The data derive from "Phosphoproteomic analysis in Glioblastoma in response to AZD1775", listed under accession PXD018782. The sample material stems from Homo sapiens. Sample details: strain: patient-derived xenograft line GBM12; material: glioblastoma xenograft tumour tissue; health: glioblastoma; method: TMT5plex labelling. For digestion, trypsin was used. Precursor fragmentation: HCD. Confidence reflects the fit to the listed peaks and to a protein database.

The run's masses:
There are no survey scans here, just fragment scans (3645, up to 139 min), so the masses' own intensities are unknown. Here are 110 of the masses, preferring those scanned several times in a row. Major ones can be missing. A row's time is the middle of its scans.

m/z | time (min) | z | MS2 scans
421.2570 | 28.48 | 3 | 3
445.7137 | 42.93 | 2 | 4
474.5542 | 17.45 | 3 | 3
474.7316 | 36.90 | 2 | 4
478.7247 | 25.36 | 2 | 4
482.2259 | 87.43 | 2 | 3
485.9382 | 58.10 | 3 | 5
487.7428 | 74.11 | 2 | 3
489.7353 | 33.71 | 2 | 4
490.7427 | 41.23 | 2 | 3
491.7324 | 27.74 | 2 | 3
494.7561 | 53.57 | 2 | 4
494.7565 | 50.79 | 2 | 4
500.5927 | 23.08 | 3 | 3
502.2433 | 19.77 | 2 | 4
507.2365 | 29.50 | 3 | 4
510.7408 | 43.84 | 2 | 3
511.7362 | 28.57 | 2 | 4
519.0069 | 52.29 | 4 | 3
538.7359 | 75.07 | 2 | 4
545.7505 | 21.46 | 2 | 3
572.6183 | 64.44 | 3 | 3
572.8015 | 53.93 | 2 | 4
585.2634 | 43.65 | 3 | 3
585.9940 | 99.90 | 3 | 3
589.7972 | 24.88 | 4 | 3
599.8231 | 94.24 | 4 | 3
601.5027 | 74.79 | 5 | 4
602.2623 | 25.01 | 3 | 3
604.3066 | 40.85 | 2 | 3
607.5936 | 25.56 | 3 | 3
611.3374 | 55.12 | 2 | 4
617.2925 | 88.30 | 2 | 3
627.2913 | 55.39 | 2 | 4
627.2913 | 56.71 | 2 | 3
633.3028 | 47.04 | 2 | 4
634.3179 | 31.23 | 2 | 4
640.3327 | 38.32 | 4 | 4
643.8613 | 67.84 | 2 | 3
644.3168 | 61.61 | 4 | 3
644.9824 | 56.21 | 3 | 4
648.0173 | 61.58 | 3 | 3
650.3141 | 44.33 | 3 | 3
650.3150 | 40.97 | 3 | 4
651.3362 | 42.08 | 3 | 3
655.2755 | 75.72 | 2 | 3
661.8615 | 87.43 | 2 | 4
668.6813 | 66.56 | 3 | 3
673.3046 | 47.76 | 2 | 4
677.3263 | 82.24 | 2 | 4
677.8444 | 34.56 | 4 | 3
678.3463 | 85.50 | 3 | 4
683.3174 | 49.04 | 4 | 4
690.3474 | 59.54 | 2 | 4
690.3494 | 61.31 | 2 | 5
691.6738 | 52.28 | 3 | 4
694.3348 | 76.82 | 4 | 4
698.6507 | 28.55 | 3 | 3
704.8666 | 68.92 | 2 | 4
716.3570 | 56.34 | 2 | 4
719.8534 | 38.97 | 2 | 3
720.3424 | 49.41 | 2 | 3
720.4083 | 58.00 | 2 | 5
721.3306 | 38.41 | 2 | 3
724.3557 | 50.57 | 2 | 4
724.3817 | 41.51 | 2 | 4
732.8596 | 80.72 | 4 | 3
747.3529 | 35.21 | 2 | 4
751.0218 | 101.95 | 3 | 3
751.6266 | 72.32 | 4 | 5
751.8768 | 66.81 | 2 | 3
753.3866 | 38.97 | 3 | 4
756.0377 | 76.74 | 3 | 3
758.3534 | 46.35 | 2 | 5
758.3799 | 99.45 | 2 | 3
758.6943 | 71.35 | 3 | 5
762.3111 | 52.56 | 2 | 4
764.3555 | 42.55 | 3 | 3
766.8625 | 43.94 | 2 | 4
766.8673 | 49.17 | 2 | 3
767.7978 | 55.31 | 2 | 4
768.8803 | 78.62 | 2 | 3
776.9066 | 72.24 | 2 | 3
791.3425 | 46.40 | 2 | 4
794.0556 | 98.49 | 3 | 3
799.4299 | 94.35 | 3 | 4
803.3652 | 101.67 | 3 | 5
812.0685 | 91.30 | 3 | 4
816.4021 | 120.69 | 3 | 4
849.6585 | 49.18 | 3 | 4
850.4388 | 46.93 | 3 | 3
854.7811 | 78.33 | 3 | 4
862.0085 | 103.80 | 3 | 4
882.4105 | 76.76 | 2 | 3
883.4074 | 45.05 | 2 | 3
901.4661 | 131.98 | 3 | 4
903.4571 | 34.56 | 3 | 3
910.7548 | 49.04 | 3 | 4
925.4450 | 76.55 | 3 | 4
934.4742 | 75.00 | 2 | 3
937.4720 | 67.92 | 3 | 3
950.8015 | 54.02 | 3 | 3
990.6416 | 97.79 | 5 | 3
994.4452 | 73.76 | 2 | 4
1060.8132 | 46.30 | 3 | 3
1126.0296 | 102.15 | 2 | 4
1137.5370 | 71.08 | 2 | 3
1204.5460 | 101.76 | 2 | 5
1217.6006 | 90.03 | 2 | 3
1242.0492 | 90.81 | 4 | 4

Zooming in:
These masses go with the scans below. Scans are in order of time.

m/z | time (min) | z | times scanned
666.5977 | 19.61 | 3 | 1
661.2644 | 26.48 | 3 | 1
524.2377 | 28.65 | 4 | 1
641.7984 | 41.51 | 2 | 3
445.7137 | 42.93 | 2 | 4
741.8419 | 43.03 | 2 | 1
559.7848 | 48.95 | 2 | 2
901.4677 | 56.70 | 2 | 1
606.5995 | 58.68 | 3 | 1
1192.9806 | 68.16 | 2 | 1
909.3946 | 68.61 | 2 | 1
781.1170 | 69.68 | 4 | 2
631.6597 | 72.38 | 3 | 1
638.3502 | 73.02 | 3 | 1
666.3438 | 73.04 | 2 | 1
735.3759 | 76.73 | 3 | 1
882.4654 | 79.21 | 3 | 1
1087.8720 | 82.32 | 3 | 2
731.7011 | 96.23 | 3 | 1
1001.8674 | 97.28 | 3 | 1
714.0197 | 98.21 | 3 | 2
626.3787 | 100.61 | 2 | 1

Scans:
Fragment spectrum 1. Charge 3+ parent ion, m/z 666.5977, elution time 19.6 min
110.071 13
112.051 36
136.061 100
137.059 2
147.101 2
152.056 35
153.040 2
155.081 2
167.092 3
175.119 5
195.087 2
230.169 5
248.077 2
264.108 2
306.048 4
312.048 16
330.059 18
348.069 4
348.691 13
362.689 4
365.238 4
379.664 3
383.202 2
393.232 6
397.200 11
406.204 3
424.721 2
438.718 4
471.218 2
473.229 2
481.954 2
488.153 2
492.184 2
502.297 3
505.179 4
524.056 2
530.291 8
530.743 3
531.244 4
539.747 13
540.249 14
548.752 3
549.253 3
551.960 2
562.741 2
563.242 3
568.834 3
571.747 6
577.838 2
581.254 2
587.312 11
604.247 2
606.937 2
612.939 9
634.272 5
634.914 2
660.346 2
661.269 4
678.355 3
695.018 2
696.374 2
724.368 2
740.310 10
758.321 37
Likeliest peptide: (tmt)-YHGHS(ph)M(ox)SDPGVSY(ph)R (prob. 0.60); alternatively (tmt)-YHGHSM(ox)S(ph)DPGVSY(ph)R (prob. 0.35)
Fragment annotation (best match):
  110.071 immonium H
  175.119 y(1)
  230.169 tag ion
  362.689 b(4)²⁺
  365.238 a(1)
  379.664 y(6)²⁺
  393.232 b(1)
  397.200 b(5)-H3PO4²⁺
  488.153 y(3)-NH3
  502.297 a(2)
  505.179 y(3)
  530.291 b(2)
  571.747 b(8)-H3PO4²⁺
  587.312 b(3)
  604.247 y(4)
  661.269 y(5)
  696.374 a(4)
  724.368 b(4)
  740.310 y(6)-H2O
  758.321 y(6)

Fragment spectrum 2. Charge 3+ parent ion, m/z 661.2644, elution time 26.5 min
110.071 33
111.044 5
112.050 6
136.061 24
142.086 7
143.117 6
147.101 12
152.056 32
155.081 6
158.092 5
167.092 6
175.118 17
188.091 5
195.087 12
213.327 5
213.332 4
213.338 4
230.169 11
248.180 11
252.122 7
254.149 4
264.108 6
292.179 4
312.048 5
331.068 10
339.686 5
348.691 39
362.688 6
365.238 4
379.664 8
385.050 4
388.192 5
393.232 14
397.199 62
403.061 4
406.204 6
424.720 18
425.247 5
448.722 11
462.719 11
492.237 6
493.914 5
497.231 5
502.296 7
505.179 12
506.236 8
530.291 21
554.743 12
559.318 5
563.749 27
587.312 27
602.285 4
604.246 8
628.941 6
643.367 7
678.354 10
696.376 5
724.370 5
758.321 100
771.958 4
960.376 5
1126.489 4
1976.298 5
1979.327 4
Likeliest peptide: (tmt)-YHGHS(ph)MSDPGVSY(ph)R (prob. 0.99)
Fragment annotation:
  110.071 immonium H
  155.081 int PG
  158.092 y(1)-NH3
  167.092 int HG-CO
  175.118 y(1)
  195.087 int HG
  230.169 tag ion
  254.149 int PGV
  331.068 int SY(ph)
  362.688 b(4)²⁺
  365.238 a(1)
  379.664 y(6)²⁺
  393.232 b(1)
  397.199 b(5)-H3PO4²⁺
  462.719 b(6)-H3PO4²⁺
  502.296 a(2)
  505.179 y(3)
  506.236 b(7)-H3PO4²⁺
  530.291 b(2)
  559.318 a(3)
  563.749 b(8)-H3PO4²⁺
  587.312 b(3)
  604.246 y(4)
  696.376 a(4)
  724.370 b(4)
  758.321 y(6)
  960.376 y(8)
  1126.489 b(8)-H3PO4

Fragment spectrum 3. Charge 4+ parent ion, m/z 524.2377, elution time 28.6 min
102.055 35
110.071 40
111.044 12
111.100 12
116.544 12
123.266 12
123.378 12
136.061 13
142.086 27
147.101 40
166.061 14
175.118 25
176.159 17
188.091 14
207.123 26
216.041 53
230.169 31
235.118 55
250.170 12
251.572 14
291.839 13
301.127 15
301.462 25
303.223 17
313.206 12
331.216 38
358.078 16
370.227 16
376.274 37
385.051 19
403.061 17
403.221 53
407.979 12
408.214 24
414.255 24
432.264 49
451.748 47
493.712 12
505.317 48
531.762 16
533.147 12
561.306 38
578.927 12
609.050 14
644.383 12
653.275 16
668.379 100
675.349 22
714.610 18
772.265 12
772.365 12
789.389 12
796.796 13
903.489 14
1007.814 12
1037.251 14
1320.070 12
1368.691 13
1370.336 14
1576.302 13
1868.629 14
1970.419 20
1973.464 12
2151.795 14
Likeliest peptide: (tmt)-TTENNY(ph)C(cam)PHYEK(tmt) (prob. 0.99)
Fragment annotation:
  102.055 immonium E
  110.071 immonium H
  216.041 immonium Y(ph)
  230.169 tag ion
  303.223 a(1)
  331.216 b(1)
  376.274 y(1)
  403.221 y(4)²⁺
  414.255 b(2)-H2O
  432.264 b(2)
  451.748 y(5)²⁺
  505.317 y(2)
  531.762 y(6)²⁺
  561.306 b(3)
  653.275 y(7)²⁺
  668.379 y(3)
  675.349 b(4)
  772.365 b(5)-NH3
  789.389 b(5)

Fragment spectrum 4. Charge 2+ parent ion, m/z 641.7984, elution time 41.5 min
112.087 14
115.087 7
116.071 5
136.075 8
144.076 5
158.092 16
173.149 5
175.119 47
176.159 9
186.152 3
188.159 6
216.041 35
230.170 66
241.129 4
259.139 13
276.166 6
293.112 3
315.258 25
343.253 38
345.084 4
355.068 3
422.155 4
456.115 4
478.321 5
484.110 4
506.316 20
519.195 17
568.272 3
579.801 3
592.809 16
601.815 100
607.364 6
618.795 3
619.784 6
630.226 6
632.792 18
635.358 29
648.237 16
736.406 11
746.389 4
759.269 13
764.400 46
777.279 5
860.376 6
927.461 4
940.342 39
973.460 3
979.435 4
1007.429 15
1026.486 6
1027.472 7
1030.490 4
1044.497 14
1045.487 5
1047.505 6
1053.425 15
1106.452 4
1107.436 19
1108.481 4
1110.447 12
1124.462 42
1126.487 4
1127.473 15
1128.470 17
Likeliest peptide: (tmt)-LYEEY(ph)TR (prob. 0.99)
Fragment annotation:
  112.087 immonium R-NH3
  136.075 immonium Y
  158.092 y(1)-NH3
  175.119 y(1)
  216.041 immonium Y(ph)
  230.170 tag ion
  259.139 y(2)-NH3
  276.166 y(2)
  293.112 int YE
  315.258 a(1)
  343.253 b(1)
  345.084 int Y(ph)T
  422.155 int YEE
  478.321 a(2)
  506.316 b(2)
  519.195 y(3)
  592.809 p-H3PO4²⁺
  607.364 a(3)
  630.226 y(4)-H2O
  632.792 p-H2O²⁺
  635.358 b(3)
  648.237 y(4)
  736.406 a(4)
  746.389 b(4)-H2O
  759.269 y(5)-H2O
  764.400 b(4)
  777.279 y(5)
  940.342 y(6)
  979.435 a(5)
  1007.429 b(5)
  1108.481 b(6)

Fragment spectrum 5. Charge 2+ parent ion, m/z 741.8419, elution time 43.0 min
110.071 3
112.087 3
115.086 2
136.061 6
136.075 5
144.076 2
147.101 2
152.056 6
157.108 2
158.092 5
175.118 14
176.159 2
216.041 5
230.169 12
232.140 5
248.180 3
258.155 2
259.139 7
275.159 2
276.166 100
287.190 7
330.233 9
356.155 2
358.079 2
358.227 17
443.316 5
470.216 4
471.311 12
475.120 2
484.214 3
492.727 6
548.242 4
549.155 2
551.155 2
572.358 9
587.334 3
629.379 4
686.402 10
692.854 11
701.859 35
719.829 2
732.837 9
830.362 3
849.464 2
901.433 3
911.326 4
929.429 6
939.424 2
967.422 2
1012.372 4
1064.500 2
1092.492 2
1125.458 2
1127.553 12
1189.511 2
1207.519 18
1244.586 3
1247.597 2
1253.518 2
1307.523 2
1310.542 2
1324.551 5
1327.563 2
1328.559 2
Likeliest peptide: (tmt)-GALTGGY(ph)YDTR (prob. 0.55); alternatively (tmt)-GALTGGYY(ph)DTR (prob. 0.45)
Fragment annotation (best match):
  112.087 immonium R-NH3
  136.075 immonium Y
  157.108 y(1)-H2O
  158.092 y(1)-NH3
  175.118 y(1)
  216.041 immonium Y(ph)
  230.169 tag ion
  258.155 y(2)-H2O
  259.139 y(2)-NH3
  276.166 y(2)
  287.190 b(1)
  330.233 a(2)
  358.079 int GGY(ph)
  358.227 b(2)
  443.316 a(3)
  471.311 b(3)
  572.358 b(4)
  629.379 b(5)
  686.402 b(6)
  692.854 p-H3PO4²⁺
  732.837 p-H2O²⁺
  901.433 a(7)
  911.326 y(7)
  929.429 b(7)
  1012.372 y(8)
  1064.500 a(8)
  1092.492 b(8)
  1125.458 y(9)
  1189.511 b(9)-H2O
  1207.519 b(9)

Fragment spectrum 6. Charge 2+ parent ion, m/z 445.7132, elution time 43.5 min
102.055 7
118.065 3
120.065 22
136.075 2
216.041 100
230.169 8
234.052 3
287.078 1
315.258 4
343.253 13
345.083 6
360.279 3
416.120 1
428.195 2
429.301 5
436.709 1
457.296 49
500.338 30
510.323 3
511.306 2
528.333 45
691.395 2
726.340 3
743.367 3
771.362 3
Likeliest peptide: (ac)-SAVC(cam)GGAAR (prob. 0.50)
Fragment annotation:
  102.055 a(1)
  436.709 p-H2O²⁺

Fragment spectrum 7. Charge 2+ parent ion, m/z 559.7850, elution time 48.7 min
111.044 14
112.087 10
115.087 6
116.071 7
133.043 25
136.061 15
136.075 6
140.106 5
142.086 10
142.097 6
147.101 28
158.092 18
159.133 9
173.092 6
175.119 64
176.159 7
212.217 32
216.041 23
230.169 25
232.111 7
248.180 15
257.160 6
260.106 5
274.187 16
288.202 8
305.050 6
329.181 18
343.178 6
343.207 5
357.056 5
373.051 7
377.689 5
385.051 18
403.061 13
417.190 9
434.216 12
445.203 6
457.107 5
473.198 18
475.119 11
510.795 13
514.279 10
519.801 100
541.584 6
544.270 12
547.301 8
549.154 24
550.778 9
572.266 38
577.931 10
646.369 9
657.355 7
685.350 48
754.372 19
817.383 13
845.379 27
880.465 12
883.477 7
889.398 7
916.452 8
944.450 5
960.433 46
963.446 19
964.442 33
Likeliest peptide: unidentified

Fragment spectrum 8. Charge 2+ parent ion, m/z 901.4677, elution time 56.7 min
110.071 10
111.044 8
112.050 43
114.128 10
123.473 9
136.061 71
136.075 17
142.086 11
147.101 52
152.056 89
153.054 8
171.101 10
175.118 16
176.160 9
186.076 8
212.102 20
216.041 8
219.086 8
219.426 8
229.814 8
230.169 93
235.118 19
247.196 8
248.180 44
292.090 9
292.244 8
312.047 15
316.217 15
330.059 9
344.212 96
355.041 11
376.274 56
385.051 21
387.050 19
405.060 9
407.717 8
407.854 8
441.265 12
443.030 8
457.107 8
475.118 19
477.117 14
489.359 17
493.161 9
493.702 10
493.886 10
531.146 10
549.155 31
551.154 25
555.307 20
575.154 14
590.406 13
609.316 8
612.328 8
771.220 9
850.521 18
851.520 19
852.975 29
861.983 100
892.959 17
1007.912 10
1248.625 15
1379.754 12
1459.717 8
Likeliest peptide: (tmt)-NPNGPY(ph)PYTLK(tmt) (prob. 0.99)
Fragment annotation:
  136.075 immonium Y
  216.041 immonium Y(ph)
  230.169 tag ion
  316.217 a(1)
  344.212 b(1)
  376.274 y(1)
  441.265 b(2)
  489.359 y(2)
  555.307 b(3)
  590.406 y(3)
  612.328 b(4)
  850.521 y(5)
  851.520 y(5) isotope
  892.959 p-NH3²⁺

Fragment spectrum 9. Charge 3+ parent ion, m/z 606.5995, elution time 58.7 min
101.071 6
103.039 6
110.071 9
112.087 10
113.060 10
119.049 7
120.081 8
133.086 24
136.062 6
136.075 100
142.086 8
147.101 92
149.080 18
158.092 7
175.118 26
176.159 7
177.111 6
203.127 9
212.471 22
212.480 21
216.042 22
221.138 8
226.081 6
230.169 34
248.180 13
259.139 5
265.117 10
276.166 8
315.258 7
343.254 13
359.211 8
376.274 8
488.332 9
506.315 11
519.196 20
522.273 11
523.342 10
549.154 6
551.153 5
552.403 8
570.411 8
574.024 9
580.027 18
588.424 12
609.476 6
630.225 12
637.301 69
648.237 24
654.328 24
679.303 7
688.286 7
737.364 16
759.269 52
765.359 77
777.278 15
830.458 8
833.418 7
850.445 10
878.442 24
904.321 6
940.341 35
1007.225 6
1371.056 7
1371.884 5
Relative to scan 4, the neutral mass is about 535.19 Da heavier. Recurring here: that scan's y(1), y(2), y(3), y(4), y(5) and y(6). Moved by the same mass: scan 4's b(1) to 878.442 (b(5) here).
Likeliest peptide: (tmt)-EYDQLYEEY(ph)TR (prob. 0.99)
Fragment annotation:
  101.071 immonium Q
  112.087 immonium R-NH3
  136.075 immonium Y
  158.092 y(1)-NH3
  175.118 y(1)
  216.042 immonium Y(ph)
  230.169 tag ion
  259.139 y(2)-NH3
  276.166 y(2)
  359.211 b(1)
  519.196 y(3)
  522.273 b(2)
  630.225 y(4)-H2O
  637.301 b(3)
  648.237 y(4)
  737.364 a(4)
  759.269 y(5)-H2O
  765.359 b(4)
  777.278 y(5)
  850.445 a(5)
  878.442 b(5)
  940.341 y(6)

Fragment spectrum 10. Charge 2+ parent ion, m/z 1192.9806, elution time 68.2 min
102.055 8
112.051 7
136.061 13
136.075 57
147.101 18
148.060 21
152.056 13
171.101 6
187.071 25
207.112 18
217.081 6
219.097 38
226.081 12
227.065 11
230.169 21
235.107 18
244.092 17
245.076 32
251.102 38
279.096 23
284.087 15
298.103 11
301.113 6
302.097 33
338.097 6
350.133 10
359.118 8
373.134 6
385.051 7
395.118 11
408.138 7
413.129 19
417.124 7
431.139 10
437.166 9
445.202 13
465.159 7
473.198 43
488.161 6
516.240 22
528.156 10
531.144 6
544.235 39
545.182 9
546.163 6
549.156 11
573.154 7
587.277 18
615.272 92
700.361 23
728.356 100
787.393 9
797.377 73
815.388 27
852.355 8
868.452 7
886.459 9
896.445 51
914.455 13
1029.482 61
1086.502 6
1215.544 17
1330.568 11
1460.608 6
Likeliest peptide: (tmt)-Y(ph)AALSVDGEDENEGEDYAE (prob. 0.99)
Fragment annotation:
  102.055 immonium E
  136.075 immonium Y
  148.060 y(1)
  187.071 int GE
  207.112 int YA-CO
  217.081 int ED-CO
  219.097 y(2)
  226.081 int EN-H2O
  227.065 int ED-H2O
  230.169 tag ion
  235.107 int YA
  244.092 int EN
  245.076 int ED
  251.102 int DY-CO
  279.096 int DY
  284.087 int DGE-H2O
  301.113 int NEG
  302.097 int DGE
  350.133 int DYA
  359.118 int DEN
  373.134 int ENE
  408.138 int EDY
  417.124 int DGED
  431.139 int GEDE
  445.202 a(1)
  465.159 int GEDY
  473.198 b(1)
  488.161 int EDEN
  516.240 a(2)
  544.235 b(2)
  587.277 a(3)
  615.272 b(3)
  700.361 a(4)
  728.356 b(4)
  787.393 a(5)
  797.377 b(5)-H2O
  815.388 b(5)
  886.459 a(6)
  896.445 b(6)-H2O
  914.455 b(6)
  1029.482 b(7)
  1086.502 b(8)
  1215.544 b(9)
  1330.568 b(10)

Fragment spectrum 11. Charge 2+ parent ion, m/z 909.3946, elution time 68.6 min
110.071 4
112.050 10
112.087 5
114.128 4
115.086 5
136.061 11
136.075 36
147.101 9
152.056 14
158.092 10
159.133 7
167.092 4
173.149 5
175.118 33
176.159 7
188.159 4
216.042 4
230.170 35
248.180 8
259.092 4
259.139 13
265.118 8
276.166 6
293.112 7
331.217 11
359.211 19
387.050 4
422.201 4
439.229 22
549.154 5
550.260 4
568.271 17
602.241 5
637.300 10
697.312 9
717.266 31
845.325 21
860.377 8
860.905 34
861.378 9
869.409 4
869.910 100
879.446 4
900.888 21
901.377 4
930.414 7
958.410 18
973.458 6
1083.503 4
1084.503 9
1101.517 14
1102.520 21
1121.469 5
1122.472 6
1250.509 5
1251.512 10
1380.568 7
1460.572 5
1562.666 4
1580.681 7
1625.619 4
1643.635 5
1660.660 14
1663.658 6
The same neutral mass as scan 9, at another charge, but 10 min later. A modification may sit on another residue here, which would move the fragments between the two sites. Recurring here: that scan's b(1), y(1) and y(2).
Likeliest peptide: (tmt)-EY(ph)DQLYEEYTR (prob. 0.99)
Fragment annotation:
  112.087 immonium R-NH3
  136.075 immonium Y
  158.092 y(1)-NH3
  175.118 y(1)
  216.042 immonium Y(ph)
  230.170 tag ion
  259.092 int EE
  259.139 y(2)-NH3
  265.118 int YT
  276.166 y(2)
  293.112 int YE
  331.217 a(1)
  359.211 b(1)
  422.201 y(3)-NH3
  439.229 y(3)
  550.260 y(4)-H2O
  568.271 y(4)
  602.241 b(2)
  697.312 y(5)
  717.266 b(3)
  845.325 b(4)
  860.377 y(6)
  861.378 y(6) isotope
  930.414 a(5)
  958.410 b(5)
  973.458 y(7)
  1083.503 y(8)-H2O
  1101.517 y(8)
  1121.469 b(6)
  1122.472 b(6) isotope
  1250.509 b(7)

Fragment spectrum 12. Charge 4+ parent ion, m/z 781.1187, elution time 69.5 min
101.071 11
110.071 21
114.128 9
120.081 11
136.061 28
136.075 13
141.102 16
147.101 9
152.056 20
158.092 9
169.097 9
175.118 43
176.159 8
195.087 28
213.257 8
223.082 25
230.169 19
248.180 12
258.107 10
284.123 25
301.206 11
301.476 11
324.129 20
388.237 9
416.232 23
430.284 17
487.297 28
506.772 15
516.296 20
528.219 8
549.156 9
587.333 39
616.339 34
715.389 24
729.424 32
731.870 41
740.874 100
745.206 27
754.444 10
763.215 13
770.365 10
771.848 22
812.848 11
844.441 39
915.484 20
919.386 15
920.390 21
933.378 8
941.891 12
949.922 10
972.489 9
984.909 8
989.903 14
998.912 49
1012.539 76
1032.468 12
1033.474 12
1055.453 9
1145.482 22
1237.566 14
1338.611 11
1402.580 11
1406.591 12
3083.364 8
Likeliest peptide: (tmt)-ANTAQEQQY(ph)GSHEENLPADLEALQR (prob. 0.95); alternatively (tmt)-ANTAQEQQYGS(ph)HEENLPADLEALQR (prob. 0.05)
Fragment annotation (best match):
  101.071 immonium Q
  110.071 immonium H
  136.075 immonium Y
  141.102 int PA-CO
  158.092 y(1)-NH3
  169.097 int PA
  175.118 y(1)
  230.169 tag ion
  258.107 int QE
  284.123 int PAD
  301.206 b(1)
  487.297 y(4)
  506.772 y(9)²⁺
  516.296 b(3)
  587.333 b(4)
  616.339 y(5)
  715.389 b(5)
  729.424 y(6)
  812.848 b(12)²⁺
  844.441 b(6)
  915.484 y(8)
  933.378 b(14)-NH3²⁺
  941.891 b(14)²⁺
  972.489 b(7)
  989.903 b(15)-H2O²⁺
  998.912 b(15)²⁺
  1012.539 y(9)
  1055.453 b(16)²⁺

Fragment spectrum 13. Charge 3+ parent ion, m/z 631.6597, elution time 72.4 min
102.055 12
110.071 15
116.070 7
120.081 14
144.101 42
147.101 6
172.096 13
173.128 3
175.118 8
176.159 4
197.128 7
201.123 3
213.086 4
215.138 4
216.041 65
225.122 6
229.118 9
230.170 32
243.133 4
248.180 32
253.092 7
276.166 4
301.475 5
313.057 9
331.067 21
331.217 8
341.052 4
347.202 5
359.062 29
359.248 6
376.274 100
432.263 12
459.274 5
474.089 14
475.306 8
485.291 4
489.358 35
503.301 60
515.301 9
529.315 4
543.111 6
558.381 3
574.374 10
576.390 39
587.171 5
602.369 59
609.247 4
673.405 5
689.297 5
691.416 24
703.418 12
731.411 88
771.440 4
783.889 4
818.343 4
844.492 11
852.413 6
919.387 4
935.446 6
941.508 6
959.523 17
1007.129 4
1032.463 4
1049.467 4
Likeliest peptide: (tmt)-TTAVEIDY(ph)DSLK(tmt) (prob. 0.99)
Fragment annotation:
  102.055 immonium E
  173.128 int SL-CO
  201.123 int SL
  215.138 int EI-CO
  216.041 immonium Y(ph)
  225.122 int EI-H2O
  229.118 int VE
  230.170 tag ion
  243.133 int EI
  331.067 int DY(ph)-CO
  331.217 b(1)
  359.062 int DY(ph)
  359.248 y(1)-NH3
  376.274 y(1)
  432.263 b(2)
  474.089 int DY(ph)D
  475.306 a(3)
  485.291 b(3)-H2O
  489.358 y(2)
  503.301 b(3)
  558.381 y(3)-H2O
  574.374 a(4)
  576.390 y(3)
  587.171 int IDY(ph)D
  602.369 b(4)
  673.405 y(4)-H2O
  691.416 y(4)
  703.418 a(5)
  731.411 b(5)
  844.492 b(6)
  941.508 b(7)-H2O
  959.523 b(7)
  1049.467 y(6)

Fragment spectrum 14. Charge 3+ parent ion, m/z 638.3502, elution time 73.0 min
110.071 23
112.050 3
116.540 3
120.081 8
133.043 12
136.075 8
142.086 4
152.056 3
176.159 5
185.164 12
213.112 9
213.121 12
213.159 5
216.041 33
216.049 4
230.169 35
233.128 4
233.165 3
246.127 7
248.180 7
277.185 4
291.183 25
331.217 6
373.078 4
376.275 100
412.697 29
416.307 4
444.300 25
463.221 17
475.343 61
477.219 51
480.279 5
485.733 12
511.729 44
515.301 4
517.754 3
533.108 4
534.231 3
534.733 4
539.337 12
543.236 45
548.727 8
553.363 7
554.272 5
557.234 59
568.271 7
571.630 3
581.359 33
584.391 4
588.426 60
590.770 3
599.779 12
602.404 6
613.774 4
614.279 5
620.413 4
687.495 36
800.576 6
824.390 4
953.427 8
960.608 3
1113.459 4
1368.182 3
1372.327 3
Likeliest peptide: (tmt)-TLHY(ph)EC(cam)IVLVK(tmt) (prob. 0.99)
Fragment annotation:
  110.071 immonium H
  133.043 immonium C(cam)
  136.075 immonium Y
  185.164 int IV-CO
  213.159 int IV
  216.041 immonium Y(ph)
  230.169 tag ion
  291.183 b(3)²⁺
  331.217 b(1)
  373.078 int Y(ph)E
  376.275 y(1)
  412.697 b(4)²⁺
  416.307 a(2)
  444.300 b(2)
  475.343 y(2)
  477.219 b(5)²⁺
  533.108 int Y(ph)EC(cam)
  553.363 a(3)
  557.234 b(6)²⁺
  581.359 b(3)
  588.426 y(3)
  613.774 b(7)²⁺
  614.279 b(7)²⁺ isotope
  687.495 y(4)
  800.576 y(5)
  824.390 b(4)
  953.427 b(5)
  960.608 y(6)
  1113.459 b(6)

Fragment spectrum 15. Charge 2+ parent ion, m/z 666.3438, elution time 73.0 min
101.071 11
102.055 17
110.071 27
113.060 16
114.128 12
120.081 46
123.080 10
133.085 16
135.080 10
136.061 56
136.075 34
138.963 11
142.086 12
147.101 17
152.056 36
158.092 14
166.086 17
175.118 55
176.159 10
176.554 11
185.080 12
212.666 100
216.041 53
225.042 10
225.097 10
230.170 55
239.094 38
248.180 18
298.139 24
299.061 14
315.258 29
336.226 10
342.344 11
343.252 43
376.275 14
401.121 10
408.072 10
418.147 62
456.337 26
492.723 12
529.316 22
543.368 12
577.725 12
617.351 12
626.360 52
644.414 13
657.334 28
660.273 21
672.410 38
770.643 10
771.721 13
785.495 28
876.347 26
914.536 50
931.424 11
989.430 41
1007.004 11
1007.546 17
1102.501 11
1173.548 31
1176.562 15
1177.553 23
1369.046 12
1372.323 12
Likeliest peptide: (tmt)-LISEIEY(ph)R (prob. 0.99)
Fragment annotation:
  102.055 immonium E
  136.075 immonium Y
  158.092 y(1)-NH3
  175.118 y(1)
  216.041 immonium Y(ph)
  230.170 tag ion
  315.258 a(1)
  343.252 b(1)
  401.121 y(2)-NH3
  418.147 y(2)
  456.337 b(2)
  543.368 b(3)
  617.351 p-H3PO4²⁺
  644.414 a(4)
  657.334 p-H2O²⁺
  660.273 y(4)
  672.410 b(4)
  785.495 b(5)
  876.347 y(6)
  914.536 b(6)
  989.430 y(7)

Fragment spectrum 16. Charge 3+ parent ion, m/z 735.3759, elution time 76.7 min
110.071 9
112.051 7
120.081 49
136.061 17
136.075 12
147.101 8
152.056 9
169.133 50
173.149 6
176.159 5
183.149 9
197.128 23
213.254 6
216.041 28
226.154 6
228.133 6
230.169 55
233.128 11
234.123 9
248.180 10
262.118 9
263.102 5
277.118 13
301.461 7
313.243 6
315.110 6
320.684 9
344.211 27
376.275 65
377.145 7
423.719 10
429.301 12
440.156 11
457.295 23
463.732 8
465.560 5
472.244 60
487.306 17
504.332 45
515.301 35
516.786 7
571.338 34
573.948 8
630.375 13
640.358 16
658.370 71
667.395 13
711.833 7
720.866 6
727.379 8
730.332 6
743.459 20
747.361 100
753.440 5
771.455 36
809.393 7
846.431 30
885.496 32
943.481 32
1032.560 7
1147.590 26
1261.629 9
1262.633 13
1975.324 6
Likeliest peptide: (tmt)-NINSINFDNPVY(ph)QK(tmt) (prob. 0.99)
Fragment annotation:
  120.081 immonium F
  136.075 immonium Y
  169.133 int PV-CO
  197.128 int PV
  216.041 immonium Y(ph)
  228.133 int IN
  230.169 tag ion
  234.123 int NF-CO
  262.118 int NF
  263.102 int FD
  344.211 b(1)
  376.275 y(1)
  377.145 int NFD
  423.719 y(4)²⁺
  429.301 a(2)
  440.156 int PVY(ph)
  457.295 b(2)
  463.732 y(5)-NH3²⁺
  472.244 y(5)²⁺
  487.306 y(2)-NH3
  504.332 y(2)
  571.338 b(3)
  630.375 a(4)
  640.358 b(4)-H2O
  658.370 b(4)
  730.332 y(3)-NH3
  743.459 a(5)
  747.361 y(3)
  753.440 b(5)-H2O
  771.455 b(5)
  846.431 y(4)
  885.496 b(6)
  943.481 y(5)
  1032.560 b(7)
  1147.590 b(8)
  1261.629 b(9)
  1262.633 b(9) isotope

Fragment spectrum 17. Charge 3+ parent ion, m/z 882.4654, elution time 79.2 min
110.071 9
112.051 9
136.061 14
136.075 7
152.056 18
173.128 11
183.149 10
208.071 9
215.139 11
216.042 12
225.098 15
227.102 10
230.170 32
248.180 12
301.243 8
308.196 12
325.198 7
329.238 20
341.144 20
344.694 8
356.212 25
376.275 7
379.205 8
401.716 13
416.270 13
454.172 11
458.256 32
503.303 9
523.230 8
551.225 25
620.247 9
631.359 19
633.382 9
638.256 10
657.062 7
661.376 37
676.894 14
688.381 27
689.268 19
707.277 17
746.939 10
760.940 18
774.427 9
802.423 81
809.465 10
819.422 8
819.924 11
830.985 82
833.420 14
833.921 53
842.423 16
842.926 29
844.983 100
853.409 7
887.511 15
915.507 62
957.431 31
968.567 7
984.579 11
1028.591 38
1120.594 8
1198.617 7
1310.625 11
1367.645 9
Likeliest peptide: (tmt)-VSSQGNLIPARPAPAPPLY(ph)SSLT (prob. 0.95)
Fragment annotation:
  136.075 immonium Y
  215.139 y(2)-H2O
  216.042 immonium Y(ph)
  230.170 tag ion
  301.243 a(1)
  308.196 int PPL
  325.198 int PAR
  329.238 b(1)
  416.270 b(2)
  454.172 int PLY(ph)
  503.303 b(3)
  551.225 int PPLY(ph)
  631.359 b(4)
  638.256 int PPLY(ph)S
  676.894 b(11)²⁺
  688.381 b(5)
  760.940 b(13)²⁺
  774.427 a(6)
  802.423 b(6)
  809.465 b(14)²⁺
  844.983 b(15)²⁺
  887.511 a(7)
  915.507 b(7)
  957.431 y(8)
  1028.591 b(8)
  1198.617 b(21)-NH3²⁺

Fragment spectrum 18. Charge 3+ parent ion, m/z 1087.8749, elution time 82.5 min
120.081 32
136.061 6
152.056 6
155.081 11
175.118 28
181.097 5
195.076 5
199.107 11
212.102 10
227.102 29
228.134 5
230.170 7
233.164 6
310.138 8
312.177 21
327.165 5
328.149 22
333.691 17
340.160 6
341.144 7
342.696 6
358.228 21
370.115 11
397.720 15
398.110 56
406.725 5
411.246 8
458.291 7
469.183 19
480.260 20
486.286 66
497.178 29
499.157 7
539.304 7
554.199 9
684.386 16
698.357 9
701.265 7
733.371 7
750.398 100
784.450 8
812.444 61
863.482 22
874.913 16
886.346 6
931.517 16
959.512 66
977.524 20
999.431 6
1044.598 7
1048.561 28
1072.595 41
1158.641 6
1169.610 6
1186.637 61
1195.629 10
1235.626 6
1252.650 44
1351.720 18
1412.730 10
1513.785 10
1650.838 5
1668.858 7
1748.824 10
Likeliest peptide: (tmt)-QQPTQFINPETPGY(ph)VGFANLPNQVHR (prob. 0.98)
Fragment annotation:
  120.081 immonium F
  155.081 int PG
  175.118 y(1)
  181.097 int PT-H2O
  199.107 int PT
  212.102 int NP
  227.102 int PE
  228.134 int IN
  230.170 tag ion
  310.138 int PET-H2O
  312.177 y(2)
  327.165 int QPT
  328.149 int PET
  340.160 int PNQ
  341.144 int NPE
  358.228 b(1)
  398.110 int PGY(ph)
  411.246 y(3)
  458.291 a(2)
  486.286 b(2)
  497.178 int PGY(ph)V
  499.157 int TPGY(ph)
  539.304 y(4)
  554.199 int PGY(ph)VG
  684.386 b(4)
  701.265 int PGY(ph)VGF
  733.371 y(6)-NH3
  750.398 y(6)
  784.450 a(5)
  812.444 b(5)
  863.482 y(7)
  874.913 y(15)²⁺
  931.517 a(6)
  959.512 b(6)
  977.524 y(8)
  1044.598 a(7)
  1048.561 y(9)
  1072.595 b(7)
  1158.641 a(8)
  1169.610 b(8)-NH3
  1186.637 b(8)
  1195.629 y(10)
  1235.626 y(11)-NH3
  1252.650 y(11)
  1351.720 y(12)
  1412.730 b(10)
  1513.785 b(11)
  1650.838 b(13)-NH3
  1748.824 y(15)

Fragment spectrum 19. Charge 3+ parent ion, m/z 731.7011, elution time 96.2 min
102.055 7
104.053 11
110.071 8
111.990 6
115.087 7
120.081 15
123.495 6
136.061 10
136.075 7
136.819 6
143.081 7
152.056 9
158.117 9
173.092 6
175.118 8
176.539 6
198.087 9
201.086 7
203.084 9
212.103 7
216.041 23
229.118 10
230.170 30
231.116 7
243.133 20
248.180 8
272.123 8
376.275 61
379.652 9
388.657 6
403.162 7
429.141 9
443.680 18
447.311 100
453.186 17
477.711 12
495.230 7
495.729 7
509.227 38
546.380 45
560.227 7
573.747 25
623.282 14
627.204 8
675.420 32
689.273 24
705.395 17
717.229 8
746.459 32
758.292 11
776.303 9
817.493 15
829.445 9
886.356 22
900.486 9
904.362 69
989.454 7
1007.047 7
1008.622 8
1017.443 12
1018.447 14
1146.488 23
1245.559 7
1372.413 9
Likeliest peptide: (tmt)-SY(ph)ESQIEVMAAEVAK(tmt) (prob. 0.99)
Fragment annotation:
  102.055 immonium E
  104.053 immonium M
  115.087 int AA-CO
  136.075 immonium Y
  143.081 int AA
  173.092 int AE-CO
  201.086 int AE
  203.084 int MA
  216.041 immonium Y(ph)
  229.118 int EV
  230.170 tag ion
  231.116 int VM
  243.133 int IE
  272.123 int AAE
  376.275 y(1)
  403.162 int MAAE
  447.311 y(2)
  546.380 y(3)
  560.227 b(2)
  675.420 y(4)
  689.273 b(3)
  746.459 y(5)
  758.292 b(4)-H2O
  776.303 b(4)
  817.493 y(6)
  886.356 b(5)-H2O
  904.362 b(5)
  989.454 a(6)
  1017.443 b(6)
  1018.447 b(6) isotope
  1146.488 b(7)
  1245.559 b(8)

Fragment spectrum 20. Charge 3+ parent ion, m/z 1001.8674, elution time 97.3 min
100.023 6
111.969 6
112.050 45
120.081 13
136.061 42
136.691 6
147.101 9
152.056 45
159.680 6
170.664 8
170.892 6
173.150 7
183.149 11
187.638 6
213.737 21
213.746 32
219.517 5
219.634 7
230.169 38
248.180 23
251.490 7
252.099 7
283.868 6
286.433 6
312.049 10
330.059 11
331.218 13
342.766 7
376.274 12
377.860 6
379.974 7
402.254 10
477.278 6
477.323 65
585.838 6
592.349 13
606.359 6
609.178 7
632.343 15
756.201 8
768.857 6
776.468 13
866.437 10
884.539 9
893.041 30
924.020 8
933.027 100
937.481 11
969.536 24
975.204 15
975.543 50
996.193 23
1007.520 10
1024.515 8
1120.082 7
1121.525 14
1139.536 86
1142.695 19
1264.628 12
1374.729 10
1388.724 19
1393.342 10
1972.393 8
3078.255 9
Likeliest peptide: (tmt)-TATESFASDPILY(ph)RPVAVALDTK(tmt) (prob. 0.99)
Fragment annotation:
  120.081 immonium F
  230.169 tag ion
  331.218 b(1)
  376.274 y(1)
  402.254 b(2)
  477.323 y(2)
  592.349 y(3)
  632.343 b(4)
  776.468 y(5)
  866.437 b(6)
  924.020 y(14)-H2O²⁺
  933.027 y(14)²⁺
  937.481 b(7)
  996.193 p-NH3³⁺
  1024.515 b(8)
  1121.525 b(9)-H2O
  1139.536 b(9)
  1142.695 y(9)

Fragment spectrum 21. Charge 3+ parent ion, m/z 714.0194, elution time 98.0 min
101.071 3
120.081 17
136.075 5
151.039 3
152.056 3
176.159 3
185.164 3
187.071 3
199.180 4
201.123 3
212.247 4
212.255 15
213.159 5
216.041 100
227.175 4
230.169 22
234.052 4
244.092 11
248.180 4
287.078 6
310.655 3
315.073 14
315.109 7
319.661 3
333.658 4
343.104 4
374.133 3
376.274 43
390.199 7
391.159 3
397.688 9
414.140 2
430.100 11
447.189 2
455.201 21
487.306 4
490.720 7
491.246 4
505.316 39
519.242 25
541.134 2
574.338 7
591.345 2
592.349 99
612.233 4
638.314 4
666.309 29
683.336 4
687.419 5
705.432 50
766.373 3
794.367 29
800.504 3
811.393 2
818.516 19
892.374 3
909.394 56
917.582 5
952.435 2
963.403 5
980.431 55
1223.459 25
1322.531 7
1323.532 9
Likeliest peptide: (tmt)-C(cam)EFQDAY(ph)VLLSEK(tmt) (prob. 0.99)
Fragment annotation:
  101.071 immonium Q
  120.081 immonium F
  136.075 immonium Y
  185.164 int VL-CO
  187.071 int DA
  199.180 int LL-CO
  201.123 int LS
  213.159 int VL
  216.041 immonium Y(ph)
  227.175 int LL
  230.169 tag ion
  244.092 int QD
  287.078 int AY(ph)-CO
  315.073 int AY(ph)
  315.109 int Y(ph)V-CO
  343.104 int Y(ph)V
  376.274 y(1)
  390.199 b(1)
  391.159 int FQD
  414.140 int AY(ph)V
  430.100 int DAY(ph)
  487.306 y(2)-H2O
  491.246 a(2)
  505.316 y(2)
  519.242 b(2)
  574.338 y(3)-H2O
  592.349 y(3)
  638.314 a(3)
  666.309 b(3)
  687.419 y(4)-H2O
  705.432 y(4)
  766.373 a(4)
  794.367 b(4)
  800.504 y(5)-H2O
  818.516 y(5)
  892.374 b(5)-NH3
  909.394 b(5)
  917.582 y(6)
  952.435 a(6)
  963.403 b(6)-NH3
  980.431 b(6)
  1223.459 b(7)
  1322.531 b(8)
  1323.532 b(8) isotope

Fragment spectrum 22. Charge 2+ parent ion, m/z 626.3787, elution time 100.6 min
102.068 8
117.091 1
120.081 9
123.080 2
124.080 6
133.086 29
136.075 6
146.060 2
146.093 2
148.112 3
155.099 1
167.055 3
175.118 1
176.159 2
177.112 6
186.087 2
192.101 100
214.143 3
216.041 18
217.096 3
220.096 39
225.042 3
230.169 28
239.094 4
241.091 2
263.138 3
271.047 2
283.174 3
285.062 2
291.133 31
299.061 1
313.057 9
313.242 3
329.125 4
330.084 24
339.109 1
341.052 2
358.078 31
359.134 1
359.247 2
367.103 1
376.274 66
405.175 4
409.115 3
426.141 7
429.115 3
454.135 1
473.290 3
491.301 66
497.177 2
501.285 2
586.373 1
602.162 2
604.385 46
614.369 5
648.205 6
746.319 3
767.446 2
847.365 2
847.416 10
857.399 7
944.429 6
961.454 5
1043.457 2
Likeliest peptide: no reliable match

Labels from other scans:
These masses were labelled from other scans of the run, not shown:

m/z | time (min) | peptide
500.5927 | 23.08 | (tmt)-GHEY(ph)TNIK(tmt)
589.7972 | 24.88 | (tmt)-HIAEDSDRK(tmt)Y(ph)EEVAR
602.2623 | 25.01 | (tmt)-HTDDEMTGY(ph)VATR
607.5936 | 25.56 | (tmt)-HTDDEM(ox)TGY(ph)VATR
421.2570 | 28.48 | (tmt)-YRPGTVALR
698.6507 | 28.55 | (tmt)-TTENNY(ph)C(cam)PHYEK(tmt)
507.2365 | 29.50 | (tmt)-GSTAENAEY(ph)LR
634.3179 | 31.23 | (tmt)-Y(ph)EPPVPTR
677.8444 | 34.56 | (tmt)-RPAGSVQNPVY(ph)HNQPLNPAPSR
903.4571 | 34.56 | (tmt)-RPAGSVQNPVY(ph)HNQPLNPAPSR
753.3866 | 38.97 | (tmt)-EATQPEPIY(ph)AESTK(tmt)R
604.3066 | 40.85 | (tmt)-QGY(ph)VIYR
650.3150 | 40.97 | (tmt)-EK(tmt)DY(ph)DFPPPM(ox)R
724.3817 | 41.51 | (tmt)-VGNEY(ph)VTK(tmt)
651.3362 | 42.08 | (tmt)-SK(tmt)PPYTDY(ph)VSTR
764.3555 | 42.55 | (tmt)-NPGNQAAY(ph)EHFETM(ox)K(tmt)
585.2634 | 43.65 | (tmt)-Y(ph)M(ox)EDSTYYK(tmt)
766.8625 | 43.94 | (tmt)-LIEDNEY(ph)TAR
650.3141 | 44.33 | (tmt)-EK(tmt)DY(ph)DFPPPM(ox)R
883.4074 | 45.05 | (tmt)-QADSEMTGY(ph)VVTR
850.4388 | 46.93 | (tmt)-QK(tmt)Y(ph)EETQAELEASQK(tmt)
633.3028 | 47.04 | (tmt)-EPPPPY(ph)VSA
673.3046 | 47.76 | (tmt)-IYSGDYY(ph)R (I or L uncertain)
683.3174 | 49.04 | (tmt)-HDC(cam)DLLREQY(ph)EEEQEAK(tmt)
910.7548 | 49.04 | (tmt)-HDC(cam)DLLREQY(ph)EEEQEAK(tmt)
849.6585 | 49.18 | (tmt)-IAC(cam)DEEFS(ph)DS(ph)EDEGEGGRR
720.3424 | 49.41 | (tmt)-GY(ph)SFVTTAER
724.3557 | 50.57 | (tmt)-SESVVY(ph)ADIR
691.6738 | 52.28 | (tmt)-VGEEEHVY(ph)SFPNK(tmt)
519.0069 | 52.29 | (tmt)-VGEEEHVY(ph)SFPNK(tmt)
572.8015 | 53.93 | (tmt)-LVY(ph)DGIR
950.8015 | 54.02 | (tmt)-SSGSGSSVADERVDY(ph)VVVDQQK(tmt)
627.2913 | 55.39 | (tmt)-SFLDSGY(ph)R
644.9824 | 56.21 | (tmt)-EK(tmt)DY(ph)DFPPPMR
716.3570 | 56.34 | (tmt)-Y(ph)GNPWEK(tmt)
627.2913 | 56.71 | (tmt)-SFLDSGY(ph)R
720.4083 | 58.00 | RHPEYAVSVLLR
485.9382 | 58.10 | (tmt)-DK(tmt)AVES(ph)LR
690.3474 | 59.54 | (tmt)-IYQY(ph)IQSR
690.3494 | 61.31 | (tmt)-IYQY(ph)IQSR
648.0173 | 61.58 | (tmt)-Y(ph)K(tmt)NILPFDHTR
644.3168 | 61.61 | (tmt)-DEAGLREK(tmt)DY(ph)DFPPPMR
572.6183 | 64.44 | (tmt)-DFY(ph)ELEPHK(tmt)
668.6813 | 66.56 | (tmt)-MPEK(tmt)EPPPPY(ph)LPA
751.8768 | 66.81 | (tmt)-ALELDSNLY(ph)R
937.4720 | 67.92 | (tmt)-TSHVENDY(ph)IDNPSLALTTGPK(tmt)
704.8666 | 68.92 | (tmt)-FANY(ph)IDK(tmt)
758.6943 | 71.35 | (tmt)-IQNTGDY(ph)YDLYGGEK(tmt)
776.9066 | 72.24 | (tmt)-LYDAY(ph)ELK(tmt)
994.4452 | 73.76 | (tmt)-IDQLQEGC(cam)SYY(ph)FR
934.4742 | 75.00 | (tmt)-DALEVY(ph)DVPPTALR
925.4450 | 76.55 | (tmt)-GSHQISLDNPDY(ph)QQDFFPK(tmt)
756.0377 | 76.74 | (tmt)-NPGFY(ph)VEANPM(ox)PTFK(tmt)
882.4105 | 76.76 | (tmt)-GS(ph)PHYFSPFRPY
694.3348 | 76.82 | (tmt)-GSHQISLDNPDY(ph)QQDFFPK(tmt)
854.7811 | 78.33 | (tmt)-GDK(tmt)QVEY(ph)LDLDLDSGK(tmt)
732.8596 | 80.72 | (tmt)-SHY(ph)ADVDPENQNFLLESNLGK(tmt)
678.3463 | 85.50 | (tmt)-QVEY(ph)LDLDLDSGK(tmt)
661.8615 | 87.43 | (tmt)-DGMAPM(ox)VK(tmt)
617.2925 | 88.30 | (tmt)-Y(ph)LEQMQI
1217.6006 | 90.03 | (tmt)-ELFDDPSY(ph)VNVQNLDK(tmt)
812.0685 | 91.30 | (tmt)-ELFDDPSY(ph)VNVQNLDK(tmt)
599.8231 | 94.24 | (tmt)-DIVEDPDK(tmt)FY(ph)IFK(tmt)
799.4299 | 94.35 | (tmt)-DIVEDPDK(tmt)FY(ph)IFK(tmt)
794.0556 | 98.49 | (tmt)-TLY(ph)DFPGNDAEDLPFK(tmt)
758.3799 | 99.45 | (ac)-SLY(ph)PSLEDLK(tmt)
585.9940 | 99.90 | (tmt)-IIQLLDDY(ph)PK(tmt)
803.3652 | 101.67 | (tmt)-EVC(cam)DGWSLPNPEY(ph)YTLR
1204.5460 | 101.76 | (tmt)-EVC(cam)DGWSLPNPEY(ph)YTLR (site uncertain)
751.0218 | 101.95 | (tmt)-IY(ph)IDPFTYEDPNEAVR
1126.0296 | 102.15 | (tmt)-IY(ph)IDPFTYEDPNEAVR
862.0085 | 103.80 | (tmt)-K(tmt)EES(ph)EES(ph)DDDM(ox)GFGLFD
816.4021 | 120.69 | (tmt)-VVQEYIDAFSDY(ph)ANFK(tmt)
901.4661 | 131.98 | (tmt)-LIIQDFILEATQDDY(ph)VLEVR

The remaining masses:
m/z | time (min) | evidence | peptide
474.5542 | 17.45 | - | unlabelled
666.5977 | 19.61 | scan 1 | (tmt)-YHGHS(ph)M(ox)SDPGVSY(ph)R (site uncertain)
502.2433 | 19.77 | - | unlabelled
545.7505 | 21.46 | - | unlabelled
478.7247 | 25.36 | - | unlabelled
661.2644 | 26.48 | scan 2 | (tmt)-YHGHS(ph)MSDPGVSY(ph)R
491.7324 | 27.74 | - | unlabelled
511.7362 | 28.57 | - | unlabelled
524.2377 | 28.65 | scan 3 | (tmt)-TTENNY(ph)C(cam)PHYEK(tmt)
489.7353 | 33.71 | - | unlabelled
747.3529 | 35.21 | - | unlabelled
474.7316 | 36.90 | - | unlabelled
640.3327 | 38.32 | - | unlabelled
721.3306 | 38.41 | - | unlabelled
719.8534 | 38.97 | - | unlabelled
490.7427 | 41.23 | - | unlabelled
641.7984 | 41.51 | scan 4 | (tmt)-LYEEY(ph)TR
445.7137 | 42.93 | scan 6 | (ac)-SAVC(cam)GGAAR (uncertain)
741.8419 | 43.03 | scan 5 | (tmt)-GALTGGY(ph)YDTR (site uncertain)
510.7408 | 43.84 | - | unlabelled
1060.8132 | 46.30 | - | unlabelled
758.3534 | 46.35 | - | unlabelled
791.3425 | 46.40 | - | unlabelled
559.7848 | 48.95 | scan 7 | unlabelled
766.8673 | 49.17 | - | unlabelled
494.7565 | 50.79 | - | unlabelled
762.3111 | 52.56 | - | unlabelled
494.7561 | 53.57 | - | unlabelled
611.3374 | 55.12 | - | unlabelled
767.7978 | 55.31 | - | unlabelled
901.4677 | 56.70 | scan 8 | (tmt)-NPNGPY(ph)PYTLK(tmt)
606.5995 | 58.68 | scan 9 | (tmt)-EYDQLYEEY(ph)TR
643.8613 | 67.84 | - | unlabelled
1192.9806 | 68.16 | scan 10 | (tmt)-Y(ph)AALSVDGEDENEGEDYAE
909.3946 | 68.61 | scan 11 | (tmt)-EY(ph)DQLYEEYTR
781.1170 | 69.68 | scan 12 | (tmt)-ANTAQEQQY(ph)GSHEENLPADLEALQR (site uncertain)
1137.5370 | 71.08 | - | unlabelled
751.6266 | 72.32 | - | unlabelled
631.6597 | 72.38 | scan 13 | (tmt)-TTAVEIDY(ph)DSLK(tmt)
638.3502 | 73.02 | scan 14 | (tmt)-TLHY(ph)EC(cam)IVLVK(tmt)
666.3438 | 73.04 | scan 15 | (tmt)-LISEIEY(ph)R
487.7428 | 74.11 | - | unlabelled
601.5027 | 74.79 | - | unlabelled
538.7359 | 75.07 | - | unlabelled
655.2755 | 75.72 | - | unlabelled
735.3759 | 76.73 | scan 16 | (tmt)-NINSINFDNPVY(ph)QK(tmt)
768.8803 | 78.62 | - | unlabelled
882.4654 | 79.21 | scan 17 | (tmt)-VSSQGNLIPARPAPAPPLY(ph)SSLT
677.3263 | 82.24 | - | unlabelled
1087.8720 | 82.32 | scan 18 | (tmt)-QQPTQFINPETPGY(ph)VGFANLPNQVHR
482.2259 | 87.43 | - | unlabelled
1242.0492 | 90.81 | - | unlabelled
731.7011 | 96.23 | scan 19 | (tmt)-SY(ph)ESQIEVMAAEVAK(tmt)
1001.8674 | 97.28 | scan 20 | (tmt)-TATESFASDPILY(ph)RPVAVALDTK(tmt)
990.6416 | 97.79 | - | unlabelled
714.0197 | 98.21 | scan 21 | (tmt)-C(cam)EFQDAY(ph)VLLSEK(tmt)
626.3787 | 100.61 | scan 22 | unlabelled